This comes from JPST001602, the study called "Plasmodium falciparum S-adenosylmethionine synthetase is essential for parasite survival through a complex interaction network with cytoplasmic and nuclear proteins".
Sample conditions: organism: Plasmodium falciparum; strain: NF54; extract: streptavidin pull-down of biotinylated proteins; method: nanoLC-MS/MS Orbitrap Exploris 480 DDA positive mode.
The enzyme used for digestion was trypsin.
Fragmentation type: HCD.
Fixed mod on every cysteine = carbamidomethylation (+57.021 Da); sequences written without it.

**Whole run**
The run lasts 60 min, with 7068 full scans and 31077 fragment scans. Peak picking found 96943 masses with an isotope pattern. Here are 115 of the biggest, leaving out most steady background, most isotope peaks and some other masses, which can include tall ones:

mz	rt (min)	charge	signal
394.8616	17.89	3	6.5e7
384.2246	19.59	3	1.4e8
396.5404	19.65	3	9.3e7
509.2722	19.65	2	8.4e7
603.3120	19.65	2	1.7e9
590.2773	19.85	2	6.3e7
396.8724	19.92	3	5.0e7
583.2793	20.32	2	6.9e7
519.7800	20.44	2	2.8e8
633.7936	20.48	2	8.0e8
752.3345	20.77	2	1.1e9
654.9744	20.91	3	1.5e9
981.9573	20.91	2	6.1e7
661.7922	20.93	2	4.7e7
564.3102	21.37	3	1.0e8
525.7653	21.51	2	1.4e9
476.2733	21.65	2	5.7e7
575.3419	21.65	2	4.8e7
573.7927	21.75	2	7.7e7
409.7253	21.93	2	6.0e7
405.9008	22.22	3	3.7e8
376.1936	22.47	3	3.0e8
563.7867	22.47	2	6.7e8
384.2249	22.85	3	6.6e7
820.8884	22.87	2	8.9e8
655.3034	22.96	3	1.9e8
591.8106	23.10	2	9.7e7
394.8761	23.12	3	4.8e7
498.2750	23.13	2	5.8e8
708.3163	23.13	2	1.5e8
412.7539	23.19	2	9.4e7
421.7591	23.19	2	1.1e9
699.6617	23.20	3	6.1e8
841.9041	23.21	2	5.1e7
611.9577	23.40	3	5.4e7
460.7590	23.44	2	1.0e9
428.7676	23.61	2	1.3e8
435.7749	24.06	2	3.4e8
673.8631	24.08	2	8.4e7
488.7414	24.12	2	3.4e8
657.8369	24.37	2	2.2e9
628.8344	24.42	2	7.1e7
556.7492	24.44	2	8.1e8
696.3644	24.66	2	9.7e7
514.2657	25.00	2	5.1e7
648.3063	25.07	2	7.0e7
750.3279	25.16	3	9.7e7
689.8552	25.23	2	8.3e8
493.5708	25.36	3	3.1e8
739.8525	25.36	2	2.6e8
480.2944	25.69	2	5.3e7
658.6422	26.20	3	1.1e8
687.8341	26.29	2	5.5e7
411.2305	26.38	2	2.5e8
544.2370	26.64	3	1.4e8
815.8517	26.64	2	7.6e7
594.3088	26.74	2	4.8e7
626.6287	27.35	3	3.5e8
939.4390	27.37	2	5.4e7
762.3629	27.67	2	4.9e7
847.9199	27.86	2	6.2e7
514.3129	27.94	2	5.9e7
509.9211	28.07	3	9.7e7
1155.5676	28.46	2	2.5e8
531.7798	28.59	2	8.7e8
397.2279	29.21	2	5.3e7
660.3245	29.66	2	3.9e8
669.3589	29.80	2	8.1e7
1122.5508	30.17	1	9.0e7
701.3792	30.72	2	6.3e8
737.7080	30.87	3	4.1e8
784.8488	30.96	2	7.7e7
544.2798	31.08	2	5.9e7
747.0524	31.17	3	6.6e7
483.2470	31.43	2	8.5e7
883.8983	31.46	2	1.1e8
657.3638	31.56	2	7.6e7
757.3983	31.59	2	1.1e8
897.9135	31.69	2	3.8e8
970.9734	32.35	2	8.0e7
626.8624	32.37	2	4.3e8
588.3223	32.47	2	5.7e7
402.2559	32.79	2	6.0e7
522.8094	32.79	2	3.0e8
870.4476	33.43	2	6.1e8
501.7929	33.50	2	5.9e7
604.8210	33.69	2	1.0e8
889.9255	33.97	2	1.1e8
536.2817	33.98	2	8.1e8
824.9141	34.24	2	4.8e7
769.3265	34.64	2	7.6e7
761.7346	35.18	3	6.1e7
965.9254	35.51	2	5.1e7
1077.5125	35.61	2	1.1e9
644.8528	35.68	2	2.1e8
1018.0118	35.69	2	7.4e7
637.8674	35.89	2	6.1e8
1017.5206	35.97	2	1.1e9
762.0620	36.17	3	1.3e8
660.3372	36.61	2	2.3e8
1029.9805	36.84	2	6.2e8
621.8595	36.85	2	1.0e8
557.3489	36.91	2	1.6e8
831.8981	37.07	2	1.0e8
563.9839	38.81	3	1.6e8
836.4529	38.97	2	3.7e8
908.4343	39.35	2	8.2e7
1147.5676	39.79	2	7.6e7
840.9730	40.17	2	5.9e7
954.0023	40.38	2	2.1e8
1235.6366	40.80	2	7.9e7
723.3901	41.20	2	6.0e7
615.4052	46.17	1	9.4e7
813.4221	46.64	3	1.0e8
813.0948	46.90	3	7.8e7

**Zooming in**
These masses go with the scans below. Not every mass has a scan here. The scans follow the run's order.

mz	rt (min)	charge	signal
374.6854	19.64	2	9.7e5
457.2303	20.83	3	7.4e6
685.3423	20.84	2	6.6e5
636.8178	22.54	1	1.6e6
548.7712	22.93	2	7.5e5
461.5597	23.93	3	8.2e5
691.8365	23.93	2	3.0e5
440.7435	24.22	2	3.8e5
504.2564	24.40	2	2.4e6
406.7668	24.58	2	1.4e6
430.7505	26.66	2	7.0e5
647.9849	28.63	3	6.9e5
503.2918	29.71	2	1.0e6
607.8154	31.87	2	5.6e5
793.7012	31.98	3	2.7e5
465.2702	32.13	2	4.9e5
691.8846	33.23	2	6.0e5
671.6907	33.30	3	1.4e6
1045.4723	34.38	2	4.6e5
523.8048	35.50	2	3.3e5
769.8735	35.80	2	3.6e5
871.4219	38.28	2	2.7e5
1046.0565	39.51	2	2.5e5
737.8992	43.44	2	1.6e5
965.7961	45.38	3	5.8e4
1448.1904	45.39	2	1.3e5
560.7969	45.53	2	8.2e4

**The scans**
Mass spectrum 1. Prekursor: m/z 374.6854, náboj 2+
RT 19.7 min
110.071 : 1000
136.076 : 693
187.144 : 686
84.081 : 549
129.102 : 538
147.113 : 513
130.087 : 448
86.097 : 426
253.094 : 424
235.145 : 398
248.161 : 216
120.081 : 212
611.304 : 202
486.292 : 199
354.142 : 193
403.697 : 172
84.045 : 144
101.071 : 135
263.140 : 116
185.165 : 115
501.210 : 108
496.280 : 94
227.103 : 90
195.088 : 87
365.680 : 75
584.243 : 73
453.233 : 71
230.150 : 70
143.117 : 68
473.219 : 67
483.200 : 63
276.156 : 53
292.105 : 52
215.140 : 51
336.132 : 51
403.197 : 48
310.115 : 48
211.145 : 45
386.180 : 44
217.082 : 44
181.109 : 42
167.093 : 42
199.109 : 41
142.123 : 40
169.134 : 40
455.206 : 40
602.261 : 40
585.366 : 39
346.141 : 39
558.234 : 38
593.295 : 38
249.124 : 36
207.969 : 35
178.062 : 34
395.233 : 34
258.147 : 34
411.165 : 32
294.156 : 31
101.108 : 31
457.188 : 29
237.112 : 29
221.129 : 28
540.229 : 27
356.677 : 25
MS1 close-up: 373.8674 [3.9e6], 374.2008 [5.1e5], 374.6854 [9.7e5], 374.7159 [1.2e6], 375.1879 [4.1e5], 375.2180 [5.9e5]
Fragment assignments: none made
Sequence: none found

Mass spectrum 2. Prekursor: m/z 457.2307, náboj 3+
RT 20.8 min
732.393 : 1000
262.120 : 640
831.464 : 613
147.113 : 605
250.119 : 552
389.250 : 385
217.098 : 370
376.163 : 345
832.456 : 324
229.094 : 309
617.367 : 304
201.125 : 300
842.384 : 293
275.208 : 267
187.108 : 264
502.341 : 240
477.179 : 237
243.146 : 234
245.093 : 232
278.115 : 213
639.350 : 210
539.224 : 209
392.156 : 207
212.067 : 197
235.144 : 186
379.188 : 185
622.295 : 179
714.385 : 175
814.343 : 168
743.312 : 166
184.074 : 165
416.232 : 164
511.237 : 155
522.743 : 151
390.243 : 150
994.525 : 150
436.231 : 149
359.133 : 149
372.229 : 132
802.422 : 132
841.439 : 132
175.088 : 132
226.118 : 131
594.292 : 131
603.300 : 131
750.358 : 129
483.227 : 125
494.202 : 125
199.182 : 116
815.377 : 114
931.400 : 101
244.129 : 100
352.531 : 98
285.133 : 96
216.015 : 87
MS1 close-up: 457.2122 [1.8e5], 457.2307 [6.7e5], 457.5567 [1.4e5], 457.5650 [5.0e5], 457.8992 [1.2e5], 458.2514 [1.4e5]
Fragment assignments: 147.11 y1 +K; 275.21 y2 +K; 389.25 y3 +N; 502.34 y4 +I; 617.37 y5 +D; 732.39 y6 +D; 831.46 y7 +V; 416.23 y7(2+); 994.53 y8 +Y; 262.12 b2 +FN; 376.16 b3 +N; 539.22 b4 +Y; 372.23 y3-NH3; 714.39 y6-H2O; 603.30 y10-NH3(2+); 245.09 b2-NH3; 359.13 b3-NH3; 229.09 int. NN; 243.15 int. NK; 250.12 int. NY-CO; 278.12 int. NY; 392.16 int. NNY
Sequence: FNNYVDDINKK - high

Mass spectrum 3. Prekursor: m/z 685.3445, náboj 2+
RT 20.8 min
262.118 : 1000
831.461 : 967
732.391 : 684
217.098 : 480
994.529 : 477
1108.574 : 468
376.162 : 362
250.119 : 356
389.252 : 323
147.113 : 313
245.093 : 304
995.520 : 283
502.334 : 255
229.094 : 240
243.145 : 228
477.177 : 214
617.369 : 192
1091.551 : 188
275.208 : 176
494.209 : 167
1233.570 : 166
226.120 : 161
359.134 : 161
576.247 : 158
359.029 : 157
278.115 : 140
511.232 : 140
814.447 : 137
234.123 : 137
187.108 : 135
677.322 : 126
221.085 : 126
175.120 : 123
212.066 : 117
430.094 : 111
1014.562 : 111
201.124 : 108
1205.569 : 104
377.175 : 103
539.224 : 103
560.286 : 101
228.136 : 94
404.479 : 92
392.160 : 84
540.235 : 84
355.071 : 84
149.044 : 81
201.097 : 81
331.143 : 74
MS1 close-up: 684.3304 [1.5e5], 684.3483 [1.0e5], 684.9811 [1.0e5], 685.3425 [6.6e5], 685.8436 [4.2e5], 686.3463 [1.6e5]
The same neutral mass as scan 2, at another charge and at about the same time. The peaks in common include that scan's y1, y2, y3, y4, y5, y6, y7 and y8.
Fragment assignments: 147.11 y1 +K; 275.21 y2 +K; 389.25 y3 +N; 502.33 y4 +I; 617.37 y5 +D; 732.39 y6 +D; 831.46 y7 +V; 994.53 y8 +Y; 1108.57 y9 +N; 262.12 b2 +FN; 376.16 b3 +N; 539.22 b4 +Y; 814.45 y7-NH3; 1091.55 y9-NH3; 245.09 b2-NH3; 359.13 b3-NH3; 1205.57 b10-H2O; 234.12 a2; 511.23 a4; 201.10 int. NN-CO; 228.14 int. IN; 229.09 int. NN; 243.15 int. NK; 250.12 int. NY-CO; 278.12 int. NY; 392.16 int. NNY
Sequence: FNNYVDDINKK - high

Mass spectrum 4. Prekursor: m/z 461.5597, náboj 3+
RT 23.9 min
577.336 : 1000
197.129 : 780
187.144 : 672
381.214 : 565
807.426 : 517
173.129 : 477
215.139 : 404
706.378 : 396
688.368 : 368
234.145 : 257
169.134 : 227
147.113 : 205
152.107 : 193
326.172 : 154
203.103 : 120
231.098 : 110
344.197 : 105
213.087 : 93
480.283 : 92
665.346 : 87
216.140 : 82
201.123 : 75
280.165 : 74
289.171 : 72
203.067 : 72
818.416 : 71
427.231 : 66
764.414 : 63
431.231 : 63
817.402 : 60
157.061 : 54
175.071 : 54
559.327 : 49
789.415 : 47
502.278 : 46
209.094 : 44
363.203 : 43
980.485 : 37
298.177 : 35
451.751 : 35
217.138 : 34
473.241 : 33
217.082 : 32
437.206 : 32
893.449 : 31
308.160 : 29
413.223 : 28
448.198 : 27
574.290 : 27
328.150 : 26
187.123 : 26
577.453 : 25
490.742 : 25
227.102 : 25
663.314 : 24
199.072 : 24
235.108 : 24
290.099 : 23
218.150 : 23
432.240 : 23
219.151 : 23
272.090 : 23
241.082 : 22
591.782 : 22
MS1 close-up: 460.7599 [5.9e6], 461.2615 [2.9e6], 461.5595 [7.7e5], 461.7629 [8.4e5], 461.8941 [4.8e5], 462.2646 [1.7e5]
Fragment assignments: 147.11 y1 +K; 218.15 y2 +A; 502.28 y4 +HF; 665.35 y5 +Y; 764.41 y6 +V; 893.45 y7 +E; 980.49 y8 +S; 490.74 y8(2+); 591.78 y10(2+) +SD; 201.12 b2 +SL; 173.13 a2
Sequence: SLSDSEVYHFAK - fairly high

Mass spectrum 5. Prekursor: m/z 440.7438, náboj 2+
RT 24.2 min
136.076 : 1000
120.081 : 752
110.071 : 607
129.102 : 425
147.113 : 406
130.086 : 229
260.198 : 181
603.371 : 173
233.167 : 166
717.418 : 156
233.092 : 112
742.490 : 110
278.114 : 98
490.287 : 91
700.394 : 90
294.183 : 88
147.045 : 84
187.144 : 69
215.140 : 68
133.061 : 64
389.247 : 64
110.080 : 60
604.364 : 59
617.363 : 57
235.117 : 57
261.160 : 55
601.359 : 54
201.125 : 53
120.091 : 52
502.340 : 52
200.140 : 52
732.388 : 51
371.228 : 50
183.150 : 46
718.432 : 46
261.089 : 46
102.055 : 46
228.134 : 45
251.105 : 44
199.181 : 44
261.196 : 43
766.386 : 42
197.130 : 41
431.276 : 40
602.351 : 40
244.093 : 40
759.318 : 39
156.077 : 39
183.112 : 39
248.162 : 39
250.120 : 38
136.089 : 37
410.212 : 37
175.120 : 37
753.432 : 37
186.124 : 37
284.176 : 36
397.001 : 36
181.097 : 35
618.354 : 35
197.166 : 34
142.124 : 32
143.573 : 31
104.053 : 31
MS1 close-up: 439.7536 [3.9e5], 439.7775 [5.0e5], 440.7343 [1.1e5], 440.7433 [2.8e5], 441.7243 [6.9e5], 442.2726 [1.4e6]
Fragment assignments: 147.11 y1 +K; 260.20 y2 +L; 490.29 y4 +TE; 603.37 y5 +L; 717.42 y6 +N; 278.11 b2 +YN; 129.10 y1-H2O; 130.09 y1-NH3; 371.23 y3-H2O; 700.39 y6-NH3; 261.09 b2-NH3; 250.12 a2; 102.06 immonium E; 136.08 immonium Y
Sequence: YNLTELK - high

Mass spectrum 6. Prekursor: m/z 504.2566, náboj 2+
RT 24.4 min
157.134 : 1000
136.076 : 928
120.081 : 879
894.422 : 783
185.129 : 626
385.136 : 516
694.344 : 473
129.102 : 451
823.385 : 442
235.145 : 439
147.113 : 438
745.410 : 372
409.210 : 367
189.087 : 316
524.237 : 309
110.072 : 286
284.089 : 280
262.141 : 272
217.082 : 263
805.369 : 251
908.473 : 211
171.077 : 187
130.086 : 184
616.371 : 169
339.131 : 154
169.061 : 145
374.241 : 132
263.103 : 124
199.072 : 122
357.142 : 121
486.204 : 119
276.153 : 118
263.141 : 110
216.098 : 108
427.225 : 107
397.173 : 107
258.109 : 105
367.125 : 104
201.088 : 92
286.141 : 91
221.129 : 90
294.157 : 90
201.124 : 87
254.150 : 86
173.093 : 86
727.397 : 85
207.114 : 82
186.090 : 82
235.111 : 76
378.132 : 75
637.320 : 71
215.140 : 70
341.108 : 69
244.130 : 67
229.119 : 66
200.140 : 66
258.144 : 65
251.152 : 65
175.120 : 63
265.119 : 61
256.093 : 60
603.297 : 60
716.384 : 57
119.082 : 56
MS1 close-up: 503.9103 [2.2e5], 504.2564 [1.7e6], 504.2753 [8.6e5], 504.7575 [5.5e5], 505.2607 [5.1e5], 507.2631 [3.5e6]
Fragment assignments: 147.11 y1 +K; 262.14 y2 +D; 409.21 y3 +F; 524.24 y4 +D; 637.32 y5 +I; 694.34 y6 +G; 823.39 y7 +E; 894.42 y8 +A; 185.13 b2 +IA; 129.10 y1-H2O; 130.09 y1-NH3; 244.13 y2-H2O; 805.37 y7-H2O; 157.13 a2; 173.09 int. AE-CO; 201.09 int. AE; 201.12 int. ID-CO; 229.12 int. ID; 258.11 int. AEG; 263.10 int. DF; 286.14 int. GID; 378.13 int. DFD; 120.08 immonium F
Sequence: IAEGIDFDK - high

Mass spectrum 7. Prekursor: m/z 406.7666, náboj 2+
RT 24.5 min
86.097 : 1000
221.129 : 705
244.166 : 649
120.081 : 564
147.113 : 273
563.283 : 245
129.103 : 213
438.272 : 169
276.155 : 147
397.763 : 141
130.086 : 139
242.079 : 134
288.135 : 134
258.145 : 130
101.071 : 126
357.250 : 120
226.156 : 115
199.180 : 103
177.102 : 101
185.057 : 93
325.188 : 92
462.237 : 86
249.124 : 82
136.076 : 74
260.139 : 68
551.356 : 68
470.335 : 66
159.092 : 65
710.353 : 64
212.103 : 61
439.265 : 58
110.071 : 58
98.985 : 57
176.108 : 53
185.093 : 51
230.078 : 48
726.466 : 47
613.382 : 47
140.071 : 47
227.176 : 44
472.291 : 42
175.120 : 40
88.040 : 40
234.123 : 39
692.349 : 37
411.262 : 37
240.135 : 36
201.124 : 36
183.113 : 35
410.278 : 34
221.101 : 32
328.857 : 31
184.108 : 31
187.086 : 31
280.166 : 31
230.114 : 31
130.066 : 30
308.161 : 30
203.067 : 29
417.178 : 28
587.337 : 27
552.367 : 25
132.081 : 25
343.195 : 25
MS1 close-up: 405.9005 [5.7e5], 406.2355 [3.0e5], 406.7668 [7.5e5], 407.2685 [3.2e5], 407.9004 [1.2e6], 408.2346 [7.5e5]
Fragment assignments: 147.11 y1 +K; 244.17 y2 +P; 357.25 y3 +I; 470.34 y4 +I; 230.11 b2 +QT; 343.20 b3 +I; 129.10 y1-H2O; 130.09 y1-NH3; 226.16 y2-H2O; 212.10 b2-H2O; 325.19 b3-H2O; 438.27 b4-H2O; 551.36 b5-H2O; 101.07 a1; 397.76 prec-H2O(2+); 199.18 int. II-CO; 227.18 int. II; 86.10 immonium L/I
Sequence: QTIIIPK - high

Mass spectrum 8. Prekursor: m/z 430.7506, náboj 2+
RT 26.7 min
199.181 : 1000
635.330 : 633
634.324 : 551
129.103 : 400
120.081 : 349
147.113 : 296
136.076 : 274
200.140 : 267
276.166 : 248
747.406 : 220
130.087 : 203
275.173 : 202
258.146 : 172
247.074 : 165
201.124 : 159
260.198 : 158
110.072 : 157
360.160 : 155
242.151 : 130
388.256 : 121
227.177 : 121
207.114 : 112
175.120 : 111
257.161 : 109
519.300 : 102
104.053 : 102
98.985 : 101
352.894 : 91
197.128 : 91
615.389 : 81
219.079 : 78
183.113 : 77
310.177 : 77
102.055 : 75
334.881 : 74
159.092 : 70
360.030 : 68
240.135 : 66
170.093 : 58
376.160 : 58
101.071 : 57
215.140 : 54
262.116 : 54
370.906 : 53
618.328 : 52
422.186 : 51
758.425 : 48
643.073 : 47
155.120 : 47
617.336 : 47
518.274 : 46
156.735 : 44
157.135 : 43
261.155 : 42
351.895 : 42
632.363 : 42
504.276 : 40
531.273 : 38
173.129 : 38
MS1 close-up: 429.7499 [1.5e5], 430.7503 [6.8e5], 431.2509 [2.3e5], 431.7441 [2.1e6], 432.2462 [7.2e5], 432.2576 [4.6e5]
Fragment assignments: 147.11 y1 +K; 275.17 y2 +Q; 388.26 y3 +L; 519.30 y4 +M; 634.32 y5 +D; 747.41 y6 +I; 227.18 b2 +LI; 129.10 y1-H2O; 130.09 y1-NH3; 257.16 y2-H2O; 258.15 y2-NH3; 199.18 a2; 360.16 int. IDM; 101.07 immonium Q; 104.05 immonium M
Sequence: LIDMLQK - high

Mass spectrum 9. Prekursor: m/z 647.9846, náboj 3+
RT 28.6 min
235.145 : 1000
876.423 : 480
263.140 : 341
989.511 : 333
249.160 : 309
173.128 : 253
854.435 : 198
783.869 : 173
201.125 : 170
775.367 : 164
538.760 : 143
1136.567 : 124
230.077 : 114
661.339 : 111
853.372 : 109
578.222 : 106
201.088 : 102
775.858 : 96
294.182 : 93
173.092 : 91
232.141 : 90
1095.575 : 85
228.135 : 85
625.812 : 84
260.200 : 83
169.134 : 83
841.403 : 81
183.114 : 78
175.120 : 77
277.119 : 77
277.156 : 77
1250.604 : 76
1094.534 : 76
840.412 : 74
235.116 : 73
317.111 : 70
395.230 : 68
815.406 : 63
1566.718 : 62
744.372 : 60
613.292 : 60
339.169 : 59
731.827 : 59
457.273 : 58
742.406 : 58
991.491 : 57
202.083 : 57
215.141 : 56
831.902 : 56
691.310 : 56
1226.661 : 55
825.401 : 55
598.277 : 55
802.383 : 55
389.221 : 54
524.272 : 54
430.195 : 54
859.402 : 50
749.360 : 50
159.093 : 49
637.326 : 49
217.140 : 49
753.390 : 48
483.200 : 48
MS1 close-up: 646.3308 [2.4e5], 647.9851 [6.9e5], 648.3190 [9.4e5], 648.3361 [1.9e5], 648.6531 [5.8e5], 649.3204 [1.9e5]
Fragment assignments: 294.18 y2 +FK; 395.23 y3 +T; 524.27 y4 +E; 661.34 y5 +H; 775.37 y6 +N; 876.42 y7 +T; 989.51 y8 +I; 1136.57 y9 +F; 1250.60 y10 +N; 625.81 y10(2+); 1566.72 y13 +SND; 783.87 y13(2+); 840.41 y14(2+) +I; 263.14 b2 +VY; 277.16 y2-NH3; 859.40 y7-NH3; 430.20 y7-NH3(2+); 731.83 y12-NH3(2+); 831.90 y14-NH3(2+); 235.15 a2; 173.13 int. IS-CO; 183.11 int. IS-H2O; 201.13 int. IS; 202.08 int. SN; 215.14 int. IT; 230.08 int. ND; 317.11 int. SND
Sequence: VYISNDNFITNHETFK - high

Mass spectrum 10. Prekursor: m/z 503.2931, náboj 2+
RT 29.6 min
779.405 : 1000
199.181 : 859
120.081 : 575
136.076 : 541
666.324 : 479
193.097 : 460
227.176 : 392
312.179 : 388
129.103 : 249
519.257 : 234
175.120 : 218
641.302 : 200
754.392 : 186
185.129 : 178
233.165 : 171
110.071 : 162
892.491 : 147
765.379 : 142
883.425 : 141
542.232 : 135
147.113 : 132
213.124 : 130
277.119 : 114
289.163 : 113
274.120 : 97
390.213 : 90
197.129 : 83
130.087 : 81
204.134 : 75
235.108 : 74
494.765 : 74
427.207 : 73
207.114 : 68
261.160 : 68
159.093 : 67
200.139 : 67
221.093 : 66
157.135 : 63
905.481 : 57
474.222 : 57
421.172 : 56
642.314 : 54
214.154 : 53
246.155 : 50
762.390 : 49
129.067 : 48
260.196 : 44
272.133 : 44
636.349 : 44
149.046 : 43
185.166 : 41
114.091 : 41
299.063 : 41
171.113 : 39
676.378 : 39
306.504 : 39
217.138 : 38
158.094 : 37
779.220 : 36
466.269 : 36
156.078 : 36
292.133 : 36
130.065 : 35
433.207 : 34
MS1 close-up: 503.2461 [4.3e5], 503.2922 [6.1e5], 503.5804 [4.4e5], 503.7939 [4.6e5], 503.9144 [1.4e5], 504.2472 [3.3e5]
Fragment assignments: 175.12 y1 +R; 289.16 y2 +N; 519.26 y4 +TE; 666.32 y5 +F; 779.41 y6 +L; 390.21 y6(2+); 892.49 y7 +I; 227.18 b2 +II; 158.09 y1-NH3; 272.13 y2-NH3; 762.39 y6-NH3; 199.18 a2; 233.17 int. LF-CO; 261.16 int. LF; 120.08 immonium F
Sequence: IILFTENR - high

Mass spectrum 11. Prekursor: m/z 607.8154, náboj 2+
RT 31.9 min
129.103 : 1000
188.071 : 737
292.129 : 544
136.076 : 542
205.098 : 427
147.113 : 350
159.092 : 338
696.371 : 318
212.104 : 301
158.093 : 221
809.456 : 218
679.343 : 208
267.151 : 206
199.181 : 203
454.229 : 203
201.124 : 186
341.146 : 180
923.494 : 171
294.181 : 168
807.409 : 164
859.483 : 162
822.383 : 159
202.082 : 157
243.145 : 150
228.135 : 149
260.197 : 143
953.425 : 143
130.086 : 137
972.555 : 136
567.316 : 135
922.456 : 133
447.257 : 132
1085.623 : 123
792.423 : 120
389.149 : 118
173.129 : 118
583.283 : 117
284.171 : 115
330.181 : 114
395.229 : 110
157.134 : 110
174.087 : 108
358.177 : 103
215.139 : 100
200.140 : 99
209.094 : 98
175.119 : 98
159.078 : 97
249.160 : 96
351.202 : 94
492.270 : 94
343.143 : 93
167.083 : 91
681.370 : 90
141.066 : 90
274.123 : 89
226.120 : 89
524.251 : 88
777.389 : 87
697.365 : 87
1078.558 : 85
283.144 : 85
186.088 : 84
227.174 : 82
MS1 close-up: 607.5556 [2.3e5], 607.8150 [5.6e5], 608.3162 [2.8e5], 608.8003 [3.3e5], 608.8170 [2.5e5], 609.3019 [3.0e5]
Fragment assignments: 205.10 y1 +W; 292.13 y2 +S; 243.15 b2 +KN; 583.28 b5 +PEN; 696.37 b6 +L; 809.46 b7 +L; 923.49 b8 +N; 389.15 y3-NH3; 226.12 b2-NH3; 679.34 b6-NH3; 792.42 b7-NH3; 341.15 int. NPE; 454.23 int. PENL; 567.32 int. PENLL; 159.09 immonium W
Sequence: KNPENLLNSW - high

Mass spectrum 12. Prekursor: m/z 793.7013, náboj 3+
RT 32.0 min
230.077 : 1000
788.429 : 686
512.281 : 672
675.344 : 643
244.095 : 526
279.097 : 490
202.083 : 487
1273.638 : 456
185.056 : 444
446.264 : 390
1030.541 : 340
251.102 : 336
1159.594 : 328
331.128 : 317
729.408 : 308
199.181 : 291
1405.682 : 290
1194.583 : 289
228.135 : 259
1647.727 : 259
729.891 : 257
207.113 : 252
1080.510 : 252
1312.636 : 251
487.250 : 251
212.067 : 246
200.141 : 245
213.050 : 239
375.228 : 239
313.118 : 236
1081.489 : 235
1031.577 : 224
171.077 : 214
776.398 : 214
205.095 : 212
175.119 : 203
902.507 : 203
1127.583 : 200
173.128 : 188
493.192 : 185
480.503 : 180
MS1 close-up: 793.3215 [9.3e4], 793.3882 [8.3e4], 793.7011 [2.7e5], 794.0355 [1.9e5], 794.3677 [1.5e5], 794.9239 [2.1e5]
Fragment assignments: 375.23 y3 +IDK; 512.28 y4 +H; 675.34 y5 +Y; 788.43 y6 +I; 1159.59 y9 +EEI; 1273.64 y10 +N; 230.08 b2 +DN; 331.13 b3 +T; 212.07 b2-H2O; 213.05 b2-NH3; 313.12 b3-H2O; 202.08 a2; 200.14 int. NI-CO; 228.14 int. NI; 244.10 int. NE
Sequence: DNTSSNINEMNEEIIYHIDK - fairly high

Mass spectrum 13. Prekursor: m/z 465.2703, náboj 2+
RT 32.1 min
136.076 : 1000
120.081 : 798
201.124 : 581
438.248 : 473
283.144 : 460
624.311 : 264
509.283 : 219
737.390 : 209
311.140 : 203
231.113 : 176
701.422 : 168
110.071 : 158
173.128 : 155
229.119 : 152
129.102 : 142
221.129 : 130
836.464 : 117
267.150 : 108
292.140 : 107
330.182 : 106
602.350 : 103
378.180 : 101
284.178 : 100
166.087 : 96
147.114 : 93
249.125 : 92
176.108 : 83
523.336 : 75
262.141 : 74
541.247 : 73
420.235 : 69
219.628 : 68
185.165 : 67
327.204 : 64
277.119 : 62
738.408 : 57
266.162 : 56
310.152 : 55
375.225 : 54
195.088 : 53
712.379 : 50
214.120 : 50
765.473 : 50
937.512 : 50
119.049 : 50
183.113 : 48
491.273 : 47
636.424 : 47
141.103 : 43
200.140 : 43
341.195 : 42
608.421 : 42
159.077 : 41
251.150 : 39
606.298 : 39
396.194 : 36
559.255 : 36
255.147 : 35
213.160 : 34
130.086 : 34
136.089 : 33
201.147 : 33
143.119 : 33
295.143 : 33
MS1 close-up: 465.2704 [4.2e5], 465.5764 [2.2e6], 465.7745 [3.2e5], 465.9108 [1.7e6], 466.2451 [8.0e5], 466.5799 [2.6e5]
Fragment assignments: 147.11 y1 +K; 262.14 y2 +D; 375.23 y3 +L; 602.35 y5 +NI; 701.42 y6 +V; 229.12 b2 +DL; 129.10 y1-H2O; 130.09 y1-NH3; 201.12 a2
Sequence: DLVNILDK - high
Probable co-eluting peptide: YFFTVIDAPGHK, 3+, precursor 465.58. Ions: 311.14 b2; 341.20 y3; 438.25 y4; 509.28 y5; 559.26 b4; 624.31 y6; 836.46 y8; 937.51 y9

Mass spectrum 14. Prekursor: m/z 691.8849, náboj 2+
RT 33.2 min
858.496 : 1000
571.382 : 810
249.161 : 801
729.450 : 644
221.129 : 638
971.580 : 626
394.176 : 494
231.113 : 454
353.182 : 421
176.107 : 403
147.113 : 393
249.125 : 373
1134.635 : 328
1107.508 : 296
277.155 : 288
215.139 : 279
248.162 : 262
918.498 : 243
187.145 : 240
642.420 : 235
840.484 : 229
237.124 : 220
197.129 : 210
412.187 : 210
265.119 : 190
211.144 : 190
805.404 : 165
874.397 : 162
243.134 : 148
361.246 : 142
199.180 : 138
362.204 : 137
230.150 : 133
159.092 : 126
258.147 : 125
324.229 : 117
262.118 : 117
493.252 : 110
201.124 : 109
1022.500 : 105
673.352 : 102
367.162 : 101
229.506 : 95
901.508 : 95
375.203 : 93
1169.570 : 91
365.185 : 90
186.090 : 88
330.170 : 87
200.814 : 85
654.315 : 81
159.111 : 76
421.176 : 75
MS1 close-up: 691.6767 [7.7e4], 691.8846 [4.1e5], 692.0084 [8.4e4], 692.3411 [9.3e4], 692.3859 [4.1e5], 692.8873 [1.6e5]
Fragment assignments: 147.11 y1 +K; 248.16 y2 +T; 361.25 y3 +I; 571.38 y5 +PL; 642.42 y6 +A; 729.45 y7 +S; 858.50 y8 +E; 971.58 y9 +L; 1134.64 y10 +Y; 249.13 b2 +FT; 412.19 b3 +Y; 654.32 b5 +LE; 230.15 y2-H2O; 840.48 y8-H2O; 231.11 b2-H2O; 394.18 b3-H2O; 221.13 a2; 187.15 int. IT-CO; 197.13 int. IT-H2O; 211.14 int. PL; 215.14 int. IT; 237.12 int. TY-CO; 243.13 int. LE; 249.16 int. YL-CO; 265.12 int. TY; 277.16 int. YL; 324.23 int. PLI
Sequence: FTYLESAPLITK - high

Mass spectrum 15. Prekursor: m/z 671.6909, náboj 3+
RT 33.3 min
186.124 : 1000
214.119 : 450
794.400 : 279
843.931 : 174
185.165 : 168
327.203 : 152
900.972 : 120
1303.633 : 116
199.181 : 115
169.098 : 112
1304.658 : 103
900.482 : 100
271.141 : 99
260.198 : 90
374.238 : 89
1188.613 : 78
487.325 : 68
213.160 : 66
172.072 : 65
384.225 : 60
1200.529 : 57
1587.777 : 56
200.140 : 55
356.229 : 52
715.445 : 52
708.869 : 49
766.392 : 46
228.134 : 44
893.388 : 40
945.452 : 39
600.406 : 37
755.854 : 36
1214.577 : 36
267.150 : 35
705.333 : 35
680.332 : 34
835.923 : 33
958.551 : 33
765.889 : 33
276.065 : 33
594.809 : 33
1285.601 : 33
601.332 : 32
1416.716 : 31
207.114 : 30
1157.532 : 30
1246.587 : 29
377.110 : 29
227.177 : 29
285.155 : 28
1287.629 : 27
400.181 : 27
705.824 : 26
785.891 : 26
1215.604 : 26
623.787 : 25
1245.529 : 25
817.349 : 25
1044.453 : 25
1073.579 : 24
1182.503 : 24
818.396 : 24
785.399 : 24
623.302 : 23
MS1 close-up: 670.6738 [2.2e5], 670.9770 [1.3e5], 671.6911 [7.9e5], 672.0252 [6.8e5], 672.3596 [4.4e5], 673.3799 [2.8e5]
Fragment assignments: 260.20 y2 +LK; 374.24 y3 +N; 487.33 y4 +L; 600.41 y5 +I; 715.45 y6 +D; 958.55 y8 +DK; 1073.58 y9 +D; 1188.61 y10 +D; 594.81 y10(2+); 1303.63 y11 +D; 1416.72 y12 +L; 708.87 y12(2+); 765.89 y13(2+) +N; 1587.78 y14 +G; 794.40 y14(2+); 843.93 y15(2+) +V; 900.48 y16(2+) +I; 214.12 b2 +NV; 327.20 b3 +I; 356.23 y3-H2O; 785.40 y14-H2O(2+); 785.89 y14-NH3(2+); 186.12 a2; 172.07 int. GN; 185.17 int. VI-CO; 199.18 int. IL-CO; 200.14 int. NL-CO; 213.16 int. VI; 227.18 int. IL; 228.13 int. NL; 271.14 int. VGN; 285.16 int. GNL; 384.23 int. IVGN; 400.18 int. GNLD; 766.39 y13(2+) isotope
Sequence: NVIVGNLDDDDKDILNLK - high

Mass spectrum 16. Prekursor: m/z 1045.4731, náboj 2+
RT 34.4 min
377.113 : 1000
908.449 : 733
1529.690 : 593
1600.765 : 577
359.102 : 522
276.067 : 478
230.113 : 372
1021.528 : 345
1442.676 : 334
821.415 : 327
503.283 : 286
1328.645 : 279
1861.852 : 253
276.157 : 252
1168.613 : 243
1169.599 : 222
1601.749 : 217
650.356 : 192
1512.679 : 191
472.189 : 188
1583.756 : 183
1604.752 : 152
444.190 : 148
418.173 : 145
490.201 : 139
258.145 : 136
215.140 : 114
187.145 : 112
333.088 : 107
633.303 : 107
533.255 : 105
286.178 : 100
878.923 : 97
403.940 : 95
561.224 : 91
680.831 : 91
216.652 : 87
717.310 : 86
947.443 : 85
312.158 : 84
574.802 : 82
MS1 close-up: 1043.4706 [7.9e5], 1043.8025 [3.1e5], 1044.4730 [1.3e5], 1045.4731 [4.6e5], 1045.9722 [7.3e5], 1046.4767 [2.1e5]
Fragment assignments: 276.16 y2 +EK; 503.28 y4 +NI; 650.36 y5 +F; 821.42 y7 +GN; 908.45 y8 +S; 1021.53 y9 +L; 1168.61 y10 +F; 1328.65 y11 +C; 1442.68 y12 +N; 1529.69 y13 +S; 1600.77 y14 +A; 276.07 b2 +CD; 377.11 b3 +T; 490.20 b4 +L; 561.22 b5 +A; 258.15 y2-H2O; 1512.68 y13-NH3; 359.10 b3-H2O; 472.19 b4-H2O; 187.15 int. TL-CO; 215.14 int. TL; 286.18 int. TLA
Sequence: CDTLASNCFLSGNFNIEK - high

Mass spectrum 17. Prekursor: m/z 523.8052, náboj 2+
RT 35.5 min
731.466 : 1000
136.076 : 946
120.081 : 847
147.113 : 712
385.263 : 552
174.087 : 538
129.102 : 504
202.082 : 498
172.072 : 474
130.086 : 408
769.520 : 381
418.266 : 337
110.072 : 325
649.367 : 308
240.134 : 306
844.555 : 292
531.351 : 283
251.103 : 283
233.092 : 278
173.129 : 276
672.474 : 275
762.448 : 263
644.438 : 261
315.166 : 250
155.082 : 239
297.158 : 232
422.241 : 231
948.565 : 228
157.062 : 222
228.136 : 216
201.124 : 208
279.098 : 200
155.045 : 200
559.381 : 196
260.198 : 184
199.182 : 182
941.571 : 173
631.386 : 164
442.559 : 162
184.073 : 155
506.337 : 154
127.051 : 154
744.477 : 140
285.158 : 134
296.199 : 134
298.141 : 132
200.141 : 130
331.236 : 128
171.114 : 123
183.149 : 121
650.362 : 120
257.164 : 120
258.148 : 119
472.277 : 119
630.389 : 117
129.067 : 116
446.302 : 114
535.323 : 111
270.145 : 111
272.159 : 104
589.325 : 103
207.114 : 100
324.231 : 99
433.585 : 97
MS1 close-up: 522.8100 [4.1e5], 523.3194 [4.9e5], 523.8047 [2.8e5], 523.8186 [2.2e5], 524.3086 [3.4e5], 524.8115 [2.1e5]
Fragment assignments: 147.11 y1 +K; 422.24 y3 +FQ; 535.32 y4 +I; 649.37 y5 +N; 762.45 y6 +L; 172.07 b2 +GN; 285.16 b3 +L; 129.10 y1-H2O; 130.09 y1-NH3; 258.15 y2-NH3; 155.05 b2-NH3; 257.16 a3; 120.08 immonium F
Sequence: GNLLNIFQK - high
Probable co-eluting peptide: NSLSLLSALK, 2+, precursor 523.32. Ions: 202.08 b2; 260.20 y2; 315.17 b3; 331.24 y3; 418.27 y4; 531.35 y5; 644.44 y6; 731.47 y7; 844.56 y8

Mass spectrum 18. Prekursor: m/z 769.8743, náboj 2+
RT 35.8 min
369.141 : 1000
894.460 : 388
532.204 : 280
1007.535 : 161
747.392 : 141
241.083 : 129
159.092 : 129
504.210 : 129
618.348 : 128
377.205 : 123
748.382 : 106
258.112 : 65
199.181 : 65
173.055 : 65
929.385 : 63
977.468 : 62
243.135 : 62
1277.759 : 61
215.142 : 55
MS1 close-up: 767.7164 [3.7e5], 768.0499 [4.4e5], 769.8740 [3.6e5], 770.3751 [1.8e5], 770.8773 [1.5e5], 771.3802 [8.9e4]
Fragment assignments: 377.21 y3 +TEK; 618.35 y5 +IQ; 747.39 y6 +E; 894.46 y7 +F; 1007.54 y8 +L; 241.08 b2 +(pyro)-QE; 369.14 b3 +Q; 532.20 b4 +Y; 504.21 a4; 215.14 int. EI-CO; 243.14 int. EI; 258.11 int. EQ
Sequence: (pyro)-QEQYLFEIQTEK - high

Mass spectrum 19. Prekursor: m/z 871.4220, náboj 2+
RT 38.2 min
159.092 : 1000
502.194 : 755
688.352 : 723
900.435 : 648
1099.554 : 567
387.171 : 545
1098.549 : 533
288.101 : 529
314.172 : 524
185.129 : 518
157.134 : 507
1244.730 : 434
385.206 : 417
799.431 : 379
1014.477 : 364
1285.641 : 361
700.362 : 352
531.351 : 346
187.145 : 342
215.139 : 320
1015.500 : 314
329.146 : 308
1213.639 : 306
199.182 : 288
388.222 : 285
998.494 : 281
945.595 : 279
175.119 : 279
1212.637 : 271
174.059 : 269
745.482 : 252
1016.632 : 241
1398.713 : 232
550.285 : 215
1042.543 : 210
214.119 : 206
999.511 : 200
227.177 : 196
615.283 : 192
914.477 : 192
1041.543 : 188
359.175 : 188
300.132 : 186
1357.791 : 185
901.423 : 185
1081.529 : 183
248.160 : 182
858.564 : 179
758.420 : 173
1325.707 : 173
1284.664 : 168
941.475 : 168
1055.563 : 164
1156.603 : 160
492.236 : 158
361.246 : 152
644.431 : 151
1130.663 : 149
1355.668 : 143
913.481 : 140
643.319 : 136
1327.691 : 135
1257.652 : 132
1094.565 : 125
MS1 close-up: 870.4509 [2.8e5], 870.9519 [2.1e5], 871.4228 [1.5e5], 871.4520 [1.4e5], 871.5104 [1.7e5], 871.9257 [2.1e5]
Fragment assignments: 492.24 y4; 688.35 y6 +PV; 900.44 y8 +PD; 1014.48 y9 +N; 1355.67 y12 +DLL; 174.06 b1 +(ac)-M; 288.10 b2 +N; 387.17 b3 +V; 502.19 b4 +D; 615.28 b5 +L; 359.18 a3; 329.15 int. NVD
Sequence: (ac)-MNVDLLNPDPVEESK - high

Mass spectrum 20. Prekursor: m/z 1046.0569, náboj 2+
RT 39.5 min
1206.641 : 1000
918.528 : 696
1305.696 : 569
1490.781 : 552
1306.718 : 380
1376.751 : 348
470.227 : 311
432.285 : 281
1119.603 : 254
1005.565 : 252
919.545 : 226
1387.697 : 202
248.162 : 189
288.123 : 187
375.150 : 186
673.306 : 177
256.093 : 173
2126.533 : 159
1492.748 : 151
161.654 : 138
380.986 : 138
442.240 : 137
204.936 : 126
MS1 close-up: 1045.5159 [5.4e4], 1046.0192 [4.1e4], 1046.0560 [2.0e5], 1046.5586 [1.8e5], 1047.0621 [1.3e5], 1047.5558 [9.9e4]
Fragment assignments: 248.16 y2 +TK; 432.29 y4 +AL; 918.53 y8; 1005.57 y9 +S; 1119.60 y10 +N; 1206.64 y11 +S; 1305.70 y12 +V; 1376.75 y13 +A; 1490.78 y14 +N; 470.23 b5-H2O; 288.12 int. TGE; 375.15 int. TGES
Sequence: ITGESINAVSNSPFLEALTK - fairly high

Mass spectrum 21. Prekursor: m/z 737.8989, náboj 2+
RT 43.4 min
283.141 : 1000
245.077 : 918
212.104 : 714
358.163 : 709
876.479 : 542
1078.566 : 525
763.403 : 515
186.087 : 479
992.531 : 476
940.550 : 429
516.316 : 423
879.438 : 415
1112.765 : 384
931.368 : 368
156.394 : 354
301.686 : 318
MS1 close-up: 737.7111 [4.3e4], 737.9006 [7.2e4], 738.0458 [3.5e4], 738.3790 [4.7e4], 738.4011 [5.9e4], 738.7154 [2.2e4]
Fragment assignments: 763.40 y6; 876.48 y7 +L; 245.08 b2 +ED; 358.16 b3 +L; 940.55 y8-CH4SO
Sequence: EDLLQLLNEM(ox)LK - fairly high

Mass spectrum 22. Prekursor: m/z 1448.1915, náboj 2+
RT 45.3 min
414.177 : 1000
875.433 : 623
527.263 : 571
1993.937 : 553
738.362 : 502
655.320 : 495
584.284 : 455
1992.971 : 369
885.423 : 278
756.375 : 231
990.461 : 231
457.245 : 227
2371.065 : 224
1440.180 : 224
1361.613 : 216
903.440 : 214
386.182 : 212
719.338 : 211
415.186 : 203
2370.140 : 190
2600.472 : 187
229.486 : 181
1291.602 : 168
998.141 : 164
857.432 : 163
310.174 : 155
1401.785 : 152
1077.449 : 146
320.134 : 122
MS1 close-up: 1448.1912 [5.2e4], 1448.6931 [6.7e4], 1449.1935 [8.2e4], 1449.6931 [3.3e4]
Fragment assignments: 310.17 y2 +YK; 457.25 y3 +F; 719.34 y5 +FD; 875.43 y7 +GV; 990.46 y8 +D; 1992.97 y18; 414.18 b3 +(ac)-AYH; 527.26 b4 +L; 584.28 b5 +G; 655.32 b6 +A; 756.38 b7 +T; 903.44 b8 +F; 857.43 y7-H2O; 738.36 b7-H2O; 885.42 b8-H2O; 386.18 a3
Sequence: (ac)-AYHLGATFPNFTATASNVDGVFDFYK - fairly high

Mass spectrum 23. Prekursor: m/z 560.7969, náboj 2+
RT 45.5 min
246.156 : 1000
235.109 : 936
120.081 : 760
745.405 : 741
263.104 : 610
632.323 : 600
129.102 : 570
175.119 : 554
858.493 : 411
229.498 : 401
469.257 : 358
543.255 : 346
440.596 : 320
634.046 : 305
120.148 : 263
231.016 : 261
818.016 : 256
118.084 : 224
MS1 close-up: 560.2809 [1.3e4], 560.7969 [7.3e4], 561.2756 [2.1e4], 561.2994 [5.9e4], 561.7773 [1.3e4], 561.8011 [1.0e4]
Fragment assignments: 175.12 y1 +R; 469.26 y3 +FF; 632.32 y4 +Y; 745.41 y5 +I; 858.49 y6 +L; 263.10 b2 +DF; 235.11 a2; 120.08 immonium F
Sequence: DFLIYFFR - high

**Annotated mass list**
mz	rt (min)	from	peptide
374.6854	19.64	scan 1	unknown
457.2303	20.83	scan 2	FNNYVDDINKK
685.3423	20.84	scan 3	FNNYVDDINKK
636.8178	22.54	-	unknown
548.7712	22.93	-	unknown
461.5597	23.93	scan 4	SLSDSEVYHFAK
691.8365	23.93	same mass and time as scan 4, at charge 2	SLSDSEVYHFAK
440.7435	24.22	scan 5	YNLTELK
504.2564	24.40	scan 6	IAEGIDFDK
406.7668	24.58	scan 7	QTIIIPK
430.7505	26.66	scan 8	LIDMLQK
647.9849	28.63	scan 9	VYISNDNFITNHETFK
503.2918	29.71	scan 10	IILFTENR
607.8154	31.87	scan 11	KNPENLLNSW
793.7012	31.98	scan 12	DNTSSNINEMNEEIIYHIDK
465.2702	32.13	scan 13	DLVNILDK
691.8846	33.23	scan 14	FTYLESAPLITK
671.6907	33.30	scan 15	NVIVGNLDDDDKDILNLK
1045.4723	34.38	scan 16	CDTLASNCFLSGNFNIEK
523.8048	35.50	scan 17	GNLLNIFQK
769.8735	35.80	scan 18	(pyro)-QEQYLFEIQTEK
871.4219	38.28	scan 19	(ac)-MNVDLLNPDPVEESK
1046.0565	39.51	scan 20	ITGESINAVSNSPFLEALTK
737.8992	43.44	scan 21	EDLLQLLNEM(ox)LK
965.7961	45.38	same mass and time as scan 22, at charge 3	(ac)-AYHLGATFPNFTATASNVDGVFDFYK
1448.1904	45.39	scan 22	(ac)-AYHLGATFPNFTATASNVDGVFDFYK
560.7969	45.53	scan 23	DFLIYFFR